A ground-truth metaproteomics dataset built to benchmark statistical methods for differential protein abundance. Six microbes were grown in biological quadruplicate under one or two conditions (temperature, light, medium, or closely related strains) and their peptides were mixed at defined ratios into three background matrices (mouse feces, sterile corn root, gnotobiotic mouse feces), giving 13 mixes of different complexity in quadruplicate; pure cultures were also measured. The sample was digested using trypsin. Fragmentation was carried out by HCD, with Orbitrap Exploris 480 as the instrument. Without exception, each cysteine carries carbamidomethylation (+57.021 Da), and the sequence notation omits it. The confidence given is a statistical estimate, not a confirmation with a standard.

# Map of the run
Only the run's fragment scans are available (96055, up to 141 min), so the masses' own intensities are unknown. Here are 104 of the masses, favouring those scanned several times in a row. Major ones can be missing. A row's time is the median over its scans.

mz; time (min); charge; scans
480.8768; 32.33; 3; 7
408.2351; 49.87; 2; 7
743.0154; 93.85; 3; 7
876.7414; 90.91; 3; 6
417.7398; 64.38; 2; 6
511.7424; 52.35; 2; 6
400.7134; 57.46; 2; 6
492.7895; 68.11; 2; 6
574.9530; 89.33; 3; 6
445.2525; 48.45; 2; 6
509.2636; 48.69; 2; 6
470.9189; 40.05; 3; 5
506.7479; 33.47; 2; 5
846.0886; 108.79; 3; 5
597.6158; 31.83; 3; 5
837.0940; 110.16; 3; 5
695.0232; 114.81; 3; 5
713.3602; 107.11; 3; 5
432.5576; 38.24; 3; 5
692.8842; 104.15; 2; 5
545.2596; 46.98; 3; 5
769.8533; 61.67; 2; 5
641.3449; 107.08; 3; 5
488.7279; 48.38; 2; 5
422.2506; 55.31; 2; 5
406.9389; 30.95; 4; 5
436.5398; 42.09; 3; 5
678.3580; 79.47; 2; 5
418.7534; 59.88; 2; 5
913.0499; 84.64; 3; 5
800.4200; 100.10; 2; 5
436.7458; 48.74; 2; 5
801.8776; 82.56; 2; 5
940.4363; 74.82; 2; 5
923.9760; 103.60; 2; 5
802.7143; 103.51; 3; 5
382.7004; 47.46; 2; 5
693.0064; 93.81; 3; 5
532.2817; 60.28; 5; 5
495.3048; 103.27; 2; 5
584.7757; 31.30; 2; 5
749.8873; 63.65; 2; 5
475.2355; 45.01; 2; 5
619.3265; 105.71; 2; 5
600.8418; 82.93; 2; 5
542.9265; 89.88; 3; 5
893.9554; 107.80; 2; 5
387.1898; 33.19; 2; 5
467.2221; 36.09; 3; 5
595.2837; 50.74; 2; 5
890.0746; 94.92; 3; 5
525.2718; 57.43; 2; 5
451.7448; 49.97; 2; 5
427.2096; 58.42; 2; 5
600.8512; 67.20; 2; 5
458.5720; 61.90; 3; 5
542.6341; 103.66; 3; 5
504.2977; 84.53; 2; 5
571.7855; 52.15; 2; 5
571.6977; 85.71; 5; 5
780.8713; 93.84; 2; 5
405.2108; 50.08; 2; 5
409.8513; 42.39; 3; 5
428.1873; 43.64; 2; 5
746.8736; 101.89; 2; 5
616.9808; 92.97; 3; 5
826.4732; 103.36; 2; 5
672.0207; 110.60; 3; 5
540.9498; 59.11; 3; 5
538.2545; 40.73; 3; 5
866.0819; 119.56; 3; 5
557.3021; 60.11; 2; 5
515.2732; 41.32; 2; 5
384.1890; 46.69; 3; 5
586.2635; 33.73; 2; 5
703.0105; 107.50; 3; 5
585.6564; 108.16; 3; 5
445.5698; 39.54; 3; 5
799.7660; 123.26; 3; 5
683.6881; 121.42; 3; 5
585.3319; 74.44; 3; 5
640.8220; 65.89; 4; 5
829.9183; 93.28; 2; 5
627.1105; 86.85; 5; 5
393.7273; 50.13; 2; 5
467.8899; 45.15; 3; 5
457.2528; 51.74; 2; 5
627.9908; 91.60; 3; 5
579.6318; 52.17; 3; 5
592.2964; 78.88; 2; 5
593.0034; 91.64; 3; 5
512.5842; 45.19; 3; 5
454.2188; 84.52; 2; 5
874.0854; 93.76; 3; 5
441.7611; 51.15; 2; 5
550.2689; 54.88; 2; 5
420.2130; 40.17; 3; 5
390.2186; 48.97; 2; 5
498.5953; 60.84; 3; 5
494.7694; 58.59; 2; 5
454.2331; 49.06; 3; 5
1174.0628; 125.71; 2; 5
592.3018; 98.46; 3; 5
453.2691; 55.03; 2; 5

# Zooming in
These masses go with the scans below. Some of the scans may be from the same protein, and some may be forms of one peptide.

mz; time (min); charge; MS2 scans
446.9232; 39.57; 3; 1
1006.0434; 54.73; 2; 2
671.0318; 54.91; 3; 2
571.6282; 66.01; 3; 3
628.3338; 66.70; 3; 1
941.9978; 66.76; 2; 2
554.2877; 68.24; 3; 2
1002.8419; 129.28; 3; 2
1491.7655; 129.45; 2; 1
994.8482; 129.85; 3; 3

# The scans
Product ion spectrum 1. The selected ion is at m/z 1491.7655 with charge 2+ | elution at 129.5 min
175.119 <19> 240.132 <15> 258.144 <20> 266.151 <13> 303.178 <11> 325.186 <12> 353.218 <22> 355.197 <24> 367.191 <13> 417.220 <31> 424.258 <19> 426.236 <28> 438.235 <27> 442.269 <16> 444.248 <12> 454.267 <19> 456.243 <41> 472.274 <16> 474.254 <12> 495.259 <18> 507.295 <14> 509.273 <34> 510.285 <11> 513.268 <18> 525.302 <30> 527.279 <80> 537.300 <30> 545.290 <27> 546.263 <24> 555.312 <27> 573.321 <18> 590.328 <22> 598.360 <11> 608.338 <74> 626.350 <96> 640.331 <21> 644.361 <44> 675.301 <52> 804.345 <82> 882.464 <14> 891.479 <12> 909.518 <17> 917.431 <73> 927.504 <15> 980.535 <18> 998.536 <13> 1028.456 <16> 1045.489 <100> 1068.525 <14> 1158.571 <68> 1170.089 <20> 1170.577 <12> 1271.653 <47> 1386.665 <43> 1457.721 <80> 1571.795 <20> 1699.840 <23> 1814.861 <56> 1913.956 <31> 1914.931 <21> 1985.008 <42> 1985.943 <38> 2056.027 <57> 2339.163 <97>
What it could be:
1. AVSITTAPSVAAVDEIADLLQLEEENQR (confidence 0.99)
From: Transcriptional regulator (pRL90049, Q1M8L4, Rhizobium johnstonii)
What each peak is:
y1: 175.119
b3-H2O: 240.132
b3: 258.144
y2: 303.178
b4-H2O: 353.218
APSV internal: 355.197
y3: 417.220
PSVAA internal: 426.236
b5-H2O: 454.267
b5: 472.274
PSVAAV internal: 525.302
y4: 546.263
b6-H2O: 555.312
b6: 573.321
b7-H2O: 626.350
b7: 644.361
y5: 675.301
y6: 804.345
y7: 917.431
b10: 927.504
b11-H2O: 980.535
b11: 998.536
y8-NH3: 1028.456
y8: 1045.489
y9: 1158.571
y21(2+): 1170.089
y10: 1271.653
y11: 1386.665
y12: 1457.721
y14: 1699.840
y15: 1814.861
y16: 1913.956
y17: 1985.008
y18: 2056.027
y21: 2339.163

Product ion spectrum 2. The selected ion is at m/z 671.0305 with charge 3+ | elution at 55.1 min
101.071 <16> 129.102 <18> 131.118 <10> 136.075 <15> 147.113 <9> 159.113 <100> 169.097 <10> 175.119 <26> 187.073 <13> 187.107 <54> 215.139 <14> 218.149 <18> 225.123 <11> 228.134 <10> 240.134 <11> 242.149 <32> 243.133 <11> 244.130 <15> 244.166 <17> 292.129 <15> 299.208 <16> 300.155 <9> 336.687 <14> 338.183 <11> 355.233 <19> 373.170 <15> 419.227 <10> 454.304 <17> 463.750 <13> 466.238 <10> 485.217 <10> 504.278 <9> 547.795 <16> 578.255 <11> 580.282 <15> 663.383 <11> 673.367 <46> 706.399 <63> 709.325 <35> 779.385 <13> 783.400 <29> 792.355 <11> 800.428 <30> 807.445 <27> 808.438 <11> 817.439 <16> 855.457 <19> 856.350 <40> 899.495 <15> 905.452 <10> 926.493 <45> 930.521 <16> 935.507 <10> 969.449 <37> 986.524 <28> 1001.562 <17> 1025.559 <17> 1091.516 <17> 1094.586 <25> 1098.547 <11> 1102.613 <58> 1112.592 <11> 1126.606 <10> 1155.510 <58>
What it could be:
1. KAVPETASAAVSVQPAAASGAK (confidence 0.90)
From: Transcriptional regulator (pRL90049, Q1M8L4, Rhizobium johnstonii)
What each peak is:
immonium Q: 101.071
y1-H2O: 129.102
y1: 147.113
y2: 218.149
PAA internal: 240.134
AAV internal: 242.149
y6-NH3(2+): 244.130
b3: 299.208
y8(2+): 336.687
b9-H2O(2+): 419.227
b10(2+): 463.750
y6: 504.278
b12-H2O(2+): 547.795
y9-NH3: 783.400
y9: 800.428
b9: 855.457
y10: 899.495
b10: 926.493
y11: 986.524
b11: 1025.559
b12-H2O: 1094.586
b12: 1112.592
Looks chimeric with: SVGELM(ox)ENQYR, charge 2, m/z 671.31; its peaks: y1 175.119, b2 187.107, y2 338.183, b4 373.170, y3 466.238, y4 580.282, y5 709.325, y7 969.449, y9 1155.510

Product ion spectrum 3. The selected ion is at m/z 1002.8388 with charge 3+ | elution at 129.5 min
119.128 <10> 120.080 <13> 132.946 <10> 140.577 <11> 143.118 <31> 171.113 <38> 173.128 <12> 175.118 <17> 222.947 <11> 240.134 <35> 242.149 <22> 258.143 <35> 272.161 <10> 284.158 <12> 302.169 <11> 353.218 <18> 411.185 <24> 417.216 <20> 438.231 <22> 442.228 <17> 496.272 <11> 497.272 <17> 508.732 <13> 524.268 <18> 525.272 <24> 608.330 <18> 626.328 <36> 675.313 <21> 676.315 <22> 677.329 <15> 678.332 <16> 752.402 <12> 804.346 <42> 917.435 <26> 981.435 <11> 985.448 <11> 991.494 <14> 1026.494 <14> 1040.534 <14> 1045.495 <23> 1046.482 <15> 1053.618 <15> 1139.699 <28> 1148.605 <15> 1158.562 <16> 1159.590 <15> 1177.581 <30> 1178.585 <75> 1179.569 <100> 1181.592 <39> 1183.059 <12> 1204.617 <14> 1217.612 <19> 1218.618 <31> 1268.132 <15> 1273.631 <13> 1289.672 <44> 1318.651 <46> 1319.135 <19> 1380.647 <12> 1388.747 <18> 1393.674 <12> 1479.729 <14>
What it could be:
1. AVSITTAPSVAAVDEIADLLQLEEENQR plus an aluminium ion in place of three protons (+23.958 Da), site not determined (confidence 0.40)
From: Transcriptional regulator (pRL90049, Q1M8L4, Rhizobium johnstonii), if the peptide is right
What each peak is:
a2: 143.118
b2: 171.113
y1: 175.118
b3-H2O: 240.134
VAA internal: 242.149
b3: 258.143
SIT internal: 302.169
b4-H2O: 353.218
y3: 417.216
y5: 675.313
y6: 804.346
y7: 917.435
y8: 1045.495
y9: 1158.562
y22(2+): 1217.612
y23(2+): 1268.132
y24(2+): 1318.651

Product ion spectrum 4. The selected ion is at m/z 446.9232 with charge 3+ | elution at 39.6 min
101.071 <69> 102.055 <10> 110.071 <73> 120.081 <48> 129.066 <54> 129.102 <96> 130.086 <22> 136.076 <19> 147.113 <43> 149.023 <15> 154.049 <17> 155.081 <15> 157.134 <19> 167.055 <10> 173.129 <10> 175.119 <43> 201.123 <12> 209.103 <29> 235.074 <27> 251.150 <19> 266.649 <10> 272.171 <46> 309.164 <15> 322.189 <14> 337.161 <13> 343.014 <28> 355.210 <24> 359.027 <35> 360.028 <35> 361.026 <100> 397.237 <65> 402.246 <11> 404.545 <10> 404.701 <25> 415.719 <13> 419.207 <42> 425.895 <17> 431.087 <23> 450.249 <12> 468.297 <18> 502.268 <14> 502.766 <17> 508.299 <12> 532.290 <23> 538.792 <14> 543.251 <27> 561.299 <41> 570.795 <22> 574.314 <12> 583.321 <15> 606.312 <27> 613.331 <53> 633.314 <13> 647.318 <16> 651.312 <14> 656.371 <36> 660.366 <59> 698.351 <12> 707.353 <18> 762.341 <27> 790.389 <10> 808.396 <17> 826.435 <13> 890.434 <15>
What it could be: none found
Seems to contain ions of: GAAHLKDDIM(ox)PR, charge 3, m/z 447.23; its peaks: b2 129.066, y1 175.119, y2 272.171, b4 337.161, y3 419.207, b5 450.249, y4 532.290, y5 647.318, y6 762.341, b8 808.396

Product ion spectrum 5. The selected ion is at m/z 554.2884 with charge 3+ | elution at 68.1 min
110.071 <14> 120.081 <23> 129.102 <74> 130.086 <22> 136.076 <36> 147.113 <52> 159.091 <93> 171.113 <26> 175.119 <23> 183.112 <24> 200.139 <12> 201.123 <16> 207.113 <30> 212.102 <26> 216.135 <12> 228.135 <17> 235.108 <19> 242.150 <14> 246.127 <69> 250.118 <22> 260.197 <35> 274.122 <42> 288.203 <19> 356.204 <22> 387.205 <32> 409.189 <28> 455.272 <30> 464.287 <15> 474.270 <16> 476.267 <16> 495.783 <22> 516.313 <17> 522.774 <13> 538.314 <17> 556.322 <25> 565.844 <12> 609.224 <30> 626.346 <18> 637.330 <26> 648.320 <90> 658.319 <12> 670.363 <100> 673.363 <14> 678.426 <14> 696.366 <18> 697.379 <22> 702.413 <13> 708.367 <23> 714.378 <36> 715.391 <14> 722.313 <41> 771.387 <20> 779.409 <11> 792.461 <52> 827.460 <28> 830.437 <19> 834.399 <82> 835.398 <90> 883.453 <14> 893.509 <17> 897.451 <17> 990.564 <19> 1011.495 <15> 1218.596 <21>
What it could be:
1. LNSKPSSIWGDTDLK (confidence 0.99)
From: Transcriptional regulator (pRL90049, Q1M8L4, Rhizobium johnstonii)
What each peak is:
y1-H2O: 129.102
y1-NH3: 130.086
y1: 147.113
immonium W: 159.091
a2: 200.139
b2: 228.135
y2: 260.197
SIW internal: 387.205
y7-NH3(2+): 409.189
y4: 476.267
y6: 648.320
b7-H2O: 696.366
y13-H2O(2+): 708.367
b7: 714.378
b8: 827.460
y7: 834.399
y11: 1218.596
Looks chimeric with: RQAVTNPTNTLFAVK, charge 3, m/z 553.98; its peaks: b3 356.204, b4 455.272, y4 464.287, b5 556.322, b6 670.363, y7 792.461, y8 893.509, y9 990.564

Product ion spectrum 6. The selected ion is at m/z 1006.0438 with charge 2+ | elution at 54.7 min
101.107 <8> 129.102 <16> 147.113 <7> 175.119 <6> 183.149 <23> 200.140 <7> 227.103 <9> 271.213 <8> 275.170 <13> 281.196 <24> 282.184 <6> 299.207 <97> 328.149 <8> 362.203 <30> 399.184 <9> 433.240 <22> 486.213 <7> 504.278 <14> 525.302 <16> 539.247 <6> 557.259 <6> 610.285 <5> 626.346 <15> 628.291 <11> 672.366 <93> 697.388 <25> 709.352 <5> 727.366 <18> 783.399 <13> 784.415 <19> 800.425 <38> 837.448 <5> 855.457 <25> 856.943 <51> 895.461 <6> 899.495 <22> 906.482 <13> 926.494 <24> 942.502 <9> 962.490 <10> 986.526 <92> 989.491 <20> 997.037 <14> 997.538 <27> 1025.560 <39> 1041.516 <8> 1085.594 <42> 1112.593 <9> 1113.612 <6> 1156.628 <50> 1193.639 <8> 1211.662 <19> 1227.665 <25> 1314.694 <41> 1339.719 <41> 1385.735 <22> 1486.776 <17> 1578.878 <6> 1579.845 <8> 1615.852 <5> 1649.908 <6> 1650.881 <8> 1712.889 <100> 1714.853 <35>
Same neutral mass as scan 2, in a different charge state and at about the same time. Shared peaks include that scan's b10, b11, b12, y1, y6, y9, y10 and y11.
What it could be:
1. KAVPETASAAVSVQPAAASGAK (confidence 0.99)
From: Transcriptional regulator (pRL90049, Q1M8L4, Rhizobium johnstonii)
What each peak is:
a1: 101.107
y1-H2O: 129.102
y1: 147.113
b2: 200.140
PE internal: 227.103
a3: 271.213
y3: 275.170
b3-H2O: 281.196
b3-NH3: 282.184
b3: 299.207
PET internal: 328.149
y4: 362.203
PETA internal: 399.184
y5: 433.240
y6: 504.278
b5: 525.302
PETASA internal: 557.259
b6: 626.346
y8: 672.366
b7: 697.388
y9-NH3: 783.399
b8: 784.415
y9: 800.425
b9-H2O: 837.448
b9: 855.457
y19(2+): 856.943
y10: 899.495
y20(2+): 906.482
b10: 926.494
y11: 986.526
parent-H2O(2+): 997.037
parent-NH3(2+): 997.538
b11: 1025.560
y12: 1085.594
b12: 1112.593
y13: 1156.628
b13-H2O: 1193.639
b13: 1211.662
y14: 1227.665
y15: 1314.694
b14: 1339.719
y16: 1385.735
y17: 1486.776
y19: 1712.889

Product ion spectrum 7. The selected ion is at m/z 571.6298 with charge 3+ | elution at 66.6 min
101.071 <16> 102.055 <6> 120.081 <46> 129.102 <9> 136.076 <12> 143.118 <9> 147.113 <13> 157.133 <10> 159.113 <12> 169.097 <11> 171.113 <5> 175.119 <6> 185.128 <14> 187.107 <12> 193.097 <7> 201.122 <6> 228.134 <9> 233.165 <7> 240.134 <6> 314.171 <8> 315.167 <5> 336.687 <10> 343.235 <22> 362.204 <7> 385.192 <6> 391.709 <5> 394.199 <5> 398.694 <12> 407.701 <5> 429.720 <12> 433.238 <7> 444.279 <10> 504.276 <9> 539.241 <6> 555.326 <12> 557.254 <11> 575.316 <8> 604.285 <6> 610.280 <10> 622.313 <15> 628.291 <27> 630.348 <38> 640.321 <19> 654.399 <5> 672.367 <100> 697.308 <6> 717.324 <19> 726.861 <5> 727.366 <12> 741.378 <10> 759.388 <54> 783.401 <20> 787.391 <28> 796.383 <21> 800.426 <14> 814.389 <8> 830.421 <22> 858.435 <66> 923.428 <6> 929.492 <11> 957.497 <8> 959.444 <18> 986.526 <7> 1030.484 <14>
Relative to scan 2, the neutral mass is about 298.20 Da lighter. The peaks in common include scan 2's y1, y6, y8(2+), y9 and y11. Shifted by that mass: scan 2's b9 to 557.254 (b6 here), b10 to 628.291 (b7 here), b11 to 727.366 (b8 here), b12 to 814.389 (b9 here).
What it could be:
1. PETASAAVSVQPAAASGAK (confidence 0.99)
From: Transcriptional regulator (pRL90049, Q1M8L4, Rhizobium johnstonii)
What each peak is:
immonium Q: 101.071
immonium E: 102.055
y1-H2O: 129.102
y1: 147.113
y2-NH3: 201.122
PAA internal: 240.134
SVQ internal: 315.167
y8(2+): 336.687
y4: 362.204
y9-H2O(2+): 391.709
y5: 433.238
y6: 504.276
b6-H2O: 539.241
b6: 557.254
y7: 575.316
b7-H2O: 610.280
b7: 628.291
y8: 672.367
b8: 727.366
y9-NH3: 783.401
b9-H2O: 796.383
y9: 800.426
b9: 814.389
y11: 986.526

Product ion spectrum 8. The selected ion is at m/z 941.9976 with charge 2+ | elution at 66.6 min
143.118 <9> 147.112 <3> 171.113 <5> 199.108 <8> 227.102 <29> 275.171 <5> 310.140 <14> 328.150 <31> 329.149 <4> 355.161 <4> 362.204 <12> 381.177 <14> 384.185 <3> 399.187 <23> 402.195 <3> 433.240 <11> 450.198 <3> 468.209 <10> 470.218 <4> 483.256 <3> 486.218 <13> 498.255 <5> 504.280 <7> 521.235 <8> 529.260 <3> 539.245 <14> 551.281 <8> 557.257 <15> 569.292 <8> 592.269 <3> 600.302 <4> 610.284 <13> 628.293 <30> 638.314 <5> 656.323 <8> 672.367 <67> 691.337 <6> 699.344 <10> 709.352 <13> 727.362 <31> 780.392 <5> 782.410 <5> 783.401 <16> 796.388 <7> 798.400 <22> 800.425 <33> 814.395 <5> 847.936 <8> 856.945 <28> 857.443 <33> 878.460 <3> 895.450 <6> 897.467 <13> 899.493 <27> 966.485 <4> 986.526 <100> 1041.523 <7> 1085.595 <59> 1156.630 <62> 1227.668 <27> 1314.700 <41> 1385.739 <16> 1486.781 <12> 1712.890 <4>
Against scan 2, this peptide measures about 128.09 Da lighter. The peaks in common include scan 2's y1, y6, y9, y10 and y11. Shifted by that mass: that scan's b3 to 171.113 (b2 here), b9 to 727.362 (b8 here), b10 to 798.400 (b9 here), b11 to 897.467 (b10 here).
What it could be:
1. AVPETASAAVSVQPAAASGAK (confidence 0.99)
From: Transcriptional regulator (pRL90049, Q1M8L4, Rhizobium johnstonii)
What each peak is:
a2: 143.118
y1: 147.112
b2: 171.113
PE-CO internal: 199.108
PE internal: 227.102
y3: 275.171
PET-H2O internal: 310.140
PET internal: 328.150
y4: 362.204
PETA internal: 399.187
y5: 433.240
PETAS internal: 486.218
b5: 498.255
y6: 504.280
b6-H2O: 551.281
PETASA internal: 557.257
b6: 569.292
b7-H2O: 638.314
b7: 656.323
y8: 672.367
b8-H2O: 709.352
b8: 727.362
b9-H2O: 780.392
y9-H2O: 782.410
y9-NH3: 783.401
b9: 798.400
y9: 800.425
y19-H2O(2+): 847.936
y19(2+): 856.945
y19(2+) M+1: 857.443
b10: 897.467
y10: 899.493
b11-H2O: 966.485
y11: 986.526
y12: 1085.595
y13: 1156.630
y14: 1227.668
y15: 1314.700
y16: 1385.739
y17: 1486.781
y19: 1712.890

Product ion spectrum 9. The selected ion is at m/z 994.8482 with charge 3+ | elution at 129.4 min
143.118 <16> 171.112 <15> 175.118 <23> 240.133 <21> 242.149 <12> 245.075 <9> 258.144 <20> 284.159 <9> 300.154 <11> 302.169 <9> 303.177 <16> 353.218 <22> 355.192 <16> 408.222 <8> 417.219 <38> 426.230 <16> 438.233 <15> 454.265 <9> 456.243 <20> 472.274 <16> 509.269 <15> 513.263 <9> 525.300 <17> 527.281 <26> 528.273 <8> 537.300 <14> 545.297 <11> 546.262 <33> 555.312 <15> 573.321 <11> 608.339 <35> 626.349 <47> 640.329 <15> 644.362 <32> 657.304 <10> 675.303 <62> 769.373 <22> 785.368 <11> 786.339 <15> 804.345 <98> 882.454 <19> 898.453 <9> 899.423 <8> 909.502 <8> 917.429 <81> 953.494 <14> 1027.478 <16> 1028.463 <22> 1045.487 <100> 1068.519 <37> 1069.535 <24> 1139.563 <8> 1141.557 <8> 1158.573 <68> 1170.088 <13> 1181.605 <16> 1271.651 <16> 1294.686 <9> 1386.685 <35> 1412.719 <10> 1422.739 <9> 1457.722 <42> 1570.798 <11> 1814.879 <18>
The same neutral mass as scan 1, at another charge and at about the same time. Shared peaks include that scan's y7, y8, y9, y10, y11, y12, y15 and y21(2+).
What it could be:
1. AVSITTAPSVAAVDEIADLLQLEEENQR (confidence 0.99)
From: Transcriptional regulator (pRL90049, Q1M8L4, Rhizobium johnstonii)
What each peak is:
a2: 143.118
b2: 171.112
y1: 175.118
b3-H2O: 240.133
LQ internal: 242.149
DE internal: 245.075
b3: 258.144
PSV internal: 284.159
IAD internal: 300.154
SIT internal: 302.169
y2: 303.177
b4-H2O: 353.218
y3: 417.219
PSVAA internal: 426.230
b5-H2O: 454.265
b5: 472.274
PSVAAV internal: 525.300
y4: 546.262
b6-H2O: 555.312
b6: 573.321
b7-H2O: 626.349
b7: 644.362
y5: 675.303
y6-H2O: 786.339
y6: 804.345
y7-H2O: 899.423
b10-H2O: 909.502
y7: 917.429
y8-H2O: 1027.478
y8-NH3: 1028.463
y8: 1045.487
y19-NH3(2+): 1069.535
y9-NH3: 1141.557
y9: 1158.573
y21(2+): 1170.088
y10: 1271.651
y11: 1386.685
b15: 1412.719
y12: 1457.722
y13: 1570.798
y15: 1814.879

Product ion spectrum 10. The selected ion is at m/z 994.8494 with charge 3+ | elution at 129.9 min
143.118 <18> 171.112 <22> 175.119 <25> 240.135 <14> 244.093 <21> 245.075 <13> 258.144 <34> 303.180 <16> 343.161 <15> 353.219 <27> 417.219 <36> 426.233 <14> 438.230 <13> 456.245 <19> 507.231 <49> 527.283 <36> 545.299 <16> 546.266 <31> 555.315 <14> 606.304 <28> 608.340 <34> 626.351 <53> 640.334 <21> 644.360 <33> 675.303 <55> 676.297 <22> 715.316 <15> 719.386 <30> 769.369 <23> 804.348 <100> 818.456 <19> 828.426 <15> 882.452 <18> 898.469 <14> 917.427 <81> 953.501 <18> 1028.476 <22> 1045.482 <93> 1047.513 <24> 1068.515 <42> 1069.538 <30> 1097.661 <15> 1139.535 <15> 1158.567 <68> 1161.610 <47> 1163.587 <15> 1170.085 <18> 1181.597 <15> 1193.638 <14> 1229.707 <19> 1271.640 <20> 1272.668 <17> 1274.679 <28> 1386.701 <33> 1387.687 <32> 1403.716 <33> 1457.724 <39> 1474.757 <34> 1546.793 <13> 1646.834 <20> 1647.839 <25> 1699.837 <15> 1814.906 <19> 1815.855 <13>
Same precursor as scan 9 and at about the same time. Recurring here: scan 9's y7, y8, y9, y10, y11, y12, y15 and y21(2+).
What it could be:
1. AVSITTAPSVAAVDEIADLLQLEEENQR (confidence 0.99)
From: Transcriptional regulator (pRL90049, Q1M8L4, Rhizobium johnstonii)
What each peak is:
a2: 143.118
b2: 171.112
y1: 175.119
b3-H2O: 240.135
DE internal: 245.075
b3: 258.144
y2: 303.180
b4-H2O: 353.219
y3: 417.219
PSVAA internal: 426.233
y4: 546.266
b6-H2O: 555.315
b7-H2O: 626.351
b7: 644.360
y5: 675.303
y6: 804.348
y7: 917.427
y8-NH3: 1028.476
y8: 1045.482
y19-NH3(2+): 1069.538
y9: 1158.567
y21(2+): 1170.085
y10: 1271.640
y11: 1386.701
y12: 1457.724
y14: 1699.837
y15: 1814.906
Looks chimeric with: DAGVTAAEIDEVVLVGGMSR, charge 2, m/z 995.00; its peaks: b3 244.093, b4 343.161, y5 507.231, y6 606.304, y7 719.386, y8 818.456, y12 1274.679, y13 1403.716, y14 1474.757, y16 1646.834

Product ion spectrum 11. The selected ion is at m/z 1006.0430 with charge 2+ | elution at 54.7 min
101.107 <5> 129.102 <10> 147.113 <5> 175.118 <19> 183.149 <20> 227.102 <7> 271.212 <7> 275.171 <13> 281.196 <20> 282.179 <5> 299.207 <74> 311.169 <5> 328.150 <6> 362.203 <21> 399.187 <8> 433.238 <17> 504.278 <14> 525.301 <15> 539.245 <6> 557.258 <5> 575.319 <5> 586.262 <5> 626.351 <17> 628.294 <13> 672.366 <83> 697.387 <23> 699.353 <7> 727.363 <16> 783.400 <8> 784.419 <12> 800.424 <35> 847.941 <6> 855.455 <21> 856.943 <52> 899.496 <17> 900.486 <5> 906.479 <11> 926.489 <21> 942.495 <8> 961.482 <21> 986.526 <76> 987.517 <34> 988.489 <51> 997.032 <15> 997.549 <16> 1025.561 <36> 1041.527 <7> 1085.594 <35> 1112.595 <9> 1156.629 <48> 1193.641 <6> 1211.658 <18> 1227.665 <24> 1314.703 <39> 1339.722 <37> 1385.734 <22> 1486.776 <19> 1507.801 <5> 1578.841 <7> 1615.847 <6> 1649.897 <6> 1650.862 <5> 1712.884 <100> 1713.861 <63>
The same precursor as scan 6 and at about the same time. The peaks in common include that scan's y13, y14, y15, y16, y17, y19, y19(2+) and y20(2+).
What it could be:
1. KAVPETASAAVSVQPAAASGAK (confidence 0.99)
From: Transcriptional regulator (pRL90049, Q1M8L4, Rhizobium johnstonii)
What each peak is:
a1: 101.107
y1-H2O: 129.102
y1: 147.113
PE internal: 227.102
a3: 271.212
y3: 275.171
b3-H2O: 281.196
b3-NH3: 282.179
b3: 299.207
PAAA internal: 311.169
PET internal: 328.150
y4: 362.203
PETA internal: 399.187
y5: 433.238
y6: 504.278
b5: 525.301
PETASA internal: 557.258
y7: 575.319
b6: 626.351
y8: 672.366
b7: 697.387
y9-NH3: 783.400
b8: 784.419
y9: 800.424
y19-H2O(2+): 847.941
b9: 855.455
y19(2+): 856.943
y10: 899.496
y20(2+): 906.479
b10: 926.489
y11: 986.526
parent-H2O(2+): 997.032
b11: 1025.561
y12: 1085.594
b12: 1112.595
y13: 1156.629
b13-H2O: 1193.641
b13: 1211.658
y14: 1227.665
y15: 1314.703
b14: 1339.722
y16: 1385.734
y17: 1486.776
b16: 1507.801
b17: 1578.841
b18: 1649.897
y19: 1712.884

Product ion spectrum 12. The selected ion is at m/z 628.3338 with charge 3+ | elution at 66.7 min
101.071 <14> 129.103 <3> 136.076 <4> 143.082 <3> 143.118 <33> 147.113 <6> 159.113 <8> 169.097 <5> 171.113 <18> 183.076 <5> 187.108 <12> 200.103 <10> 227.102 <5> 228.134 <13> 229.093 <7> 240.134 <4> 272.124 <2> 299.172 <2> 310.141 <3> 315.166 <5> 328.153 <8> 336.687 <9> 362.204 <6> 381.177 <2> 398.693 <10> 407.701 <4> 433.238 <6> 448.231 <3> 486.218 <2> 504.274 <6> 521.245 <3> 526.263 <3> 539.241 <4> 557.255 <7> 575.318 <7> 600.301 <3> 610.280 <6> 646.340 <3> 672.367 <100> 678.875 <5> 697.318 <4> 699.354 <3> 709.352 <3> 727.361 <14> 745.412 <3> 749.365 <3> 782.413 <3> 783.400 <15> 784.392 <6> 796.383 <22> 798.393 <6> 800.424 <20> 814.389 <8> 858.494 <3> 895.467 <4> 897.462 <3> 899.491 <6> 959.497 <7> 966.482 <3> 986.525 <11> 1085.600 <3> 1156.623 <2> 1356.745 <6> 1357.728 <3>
Same neutral mass as scan 8, at another charge and at about the same time. The peaks in common include that scan's y5, y6, y8, y9, y10, y11, y12 and y13.
What it could be:
1. AVPETASAAVSVQPAAASGAK (confidence 0.99)
From: Transcriptional regulator (pRL90049, Q1M8L4, Rhizobium johnstonii)
What each peak is:
immonium Q: 101.071
y1-H2O: 129.103
AA internal: 143.082
a2: 143.118
y1: 147.113
VS-CO internal: 159.113
PA internal: 169.097
b2: 171.113
VS internal: 187.108
PE internal: 227.102
VQ internal: 228.134
PAA internal: 240.134
SVQ internal: 315.166
y8(2+): 336.687
y4: 362.204
y5: 433.238
PETAS internal: 486.218
y6: 504.274
PETASA internal: 557.255
y7: 575.318
y8: 672.367
b8-H2O: 709.352
b8: 727.361
y9-H2O: 782.413
y9-NH3: 783.400
b9: 798.393
y9: 800.424
b10: 897.462
y10: 899.491
b11-H2O: 966.482
y11: 986.525
y12: 1085.600
y13: 1156.623

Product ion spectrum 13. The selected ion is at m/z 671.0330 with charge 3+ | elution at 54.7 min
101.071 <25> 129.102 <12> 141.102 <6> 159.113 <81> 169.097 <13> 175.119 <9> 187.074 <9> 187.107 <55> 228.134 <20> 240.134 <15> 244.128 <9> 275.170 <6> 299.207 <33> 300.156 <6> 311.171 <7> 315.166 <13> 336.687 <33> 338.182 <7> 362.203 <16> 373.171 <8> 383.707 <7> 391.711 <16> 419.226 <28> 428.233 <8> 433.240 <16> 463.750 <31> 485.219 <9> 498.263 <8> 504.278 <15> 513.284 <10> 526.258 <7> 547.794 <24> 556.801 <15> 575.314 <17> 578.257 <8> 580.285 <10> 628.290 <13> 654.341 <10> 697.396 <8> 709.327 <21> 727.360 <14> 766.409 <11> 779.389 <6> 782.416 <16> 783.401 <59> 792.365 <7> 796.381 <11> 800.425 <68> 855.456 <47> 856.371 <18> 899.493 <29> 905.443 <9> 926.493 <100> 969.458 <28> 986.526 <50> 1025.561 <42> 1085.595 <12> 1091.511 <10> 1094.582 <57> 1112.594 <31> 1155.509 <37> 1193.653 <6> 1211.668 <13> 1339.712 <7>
The same neutral mass as scan 6, at another charge and at about the same time. Recurring here: that scan's y3, y4, y5, y6, y9, y10, y11 and y12.
What it could be:
1. KAVPETASAAVSVQPAAASGAK (confidence 0.99)
From: Transcriptional regulator (pRL90049, Q1M8L4, Rhizobium johnstonii)
What each peak is:
immonium Q: 101.071
y1-H2O: 129.102
b3-H2O(2+): 141.102
PA internal: 169.097
VQ internal: 228.134
PAA internal: 240.134
y6-NH3(2+): 244.128
y3: 275.170
b3: 299.207
PAAA internal: 311.171
SVQ internal: 315.166
y8(2+): 336.687
y4: 362.203
b8-H2O(2+): 383.707
y9-H2O(2+): 391.711
b9-H2O(2+): 419.226
b9(2+): 428.233
y5: 433.240
b10(2+): 463.750
y6: 504.278
b11(2+): 513.284
b12-H2O(2+): 547.794
b12(2+): 556.801
y7: 575.314
b8-H2O: 766.409
y9-H2O: 782.416
y9-NH3: 783.401
y9: 800.425
b9: 855.456
y10: 899.493
b10: 926.493
y11: 986.526
b11: 1025.561
y12: 1085.595
b12-H2O: 1094.582
b12: 1112.594
b13-H2O: 1193.653
b13: 1211.668
b14: 1339.712
Looks chimeric with: SVGELM(ox)ENQYR, charge 2, m/z 671.31; its peaks: y1 175.119, b2 187.107, y2 338.182, b4 373.171, y4 580.285, y5 709.327, y9 1155.509

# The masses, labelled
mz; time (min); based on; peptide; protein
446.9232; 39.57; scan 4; unassigned; -
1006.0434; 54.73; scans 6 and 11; KAVPETASAAVSVQPAAASGAK; Transcriptional regulator (Q1M8L4)
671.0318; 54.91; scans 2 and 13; KAVPETASAAVSVQPAAASGAK; Transcriptional regulator (Q1M8L4)
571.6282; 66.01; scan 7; PETASAAVSVQPAAASGAK; Transcriptional regulator (Q1M8L4)
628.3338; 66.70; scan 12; AVPETASAAVSVQPAAASGAK; Transcriptional regulator (Q1M8L4)
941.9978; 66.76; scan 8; AVPETASAAVSVQPAAASGAK; Transcriptional regulator (Q1M8L4)
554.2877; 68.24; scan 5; LNSKPSSIWGDTDLK; Transcriptional regulator (Q1M8L4)
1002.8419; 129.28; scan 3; AVSITTAPSVAAVDEIADLLQLEEENQR plus an aluminium ion in place of three protons (+23.958 Da), site not determined (only a guess); Transcriptional regulator (Q1M8L4), if the peptide is right
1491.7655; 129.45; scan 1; AVSITTAPSVAAVDEIADLLQLEEENQR; Transcriptional regulator (Q1M8L4)
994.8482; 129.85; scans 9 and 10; AVSITTAPSVAAVDEIADLLQLEEENQR; Transcriptional regulator (Q1M8L4)

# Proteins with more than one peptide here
- Scans 1, 2, 5, 6, 7, 8, 9, 10, 11, 12 and 13: 5 peptides of Transcriptional regulator (pRL90049, Q1M8L4, Rhizobium johnstonii). These scans cover residues 19-33, 119-140 and 170-197 of its 220 residues. Scan 3 may belong here too.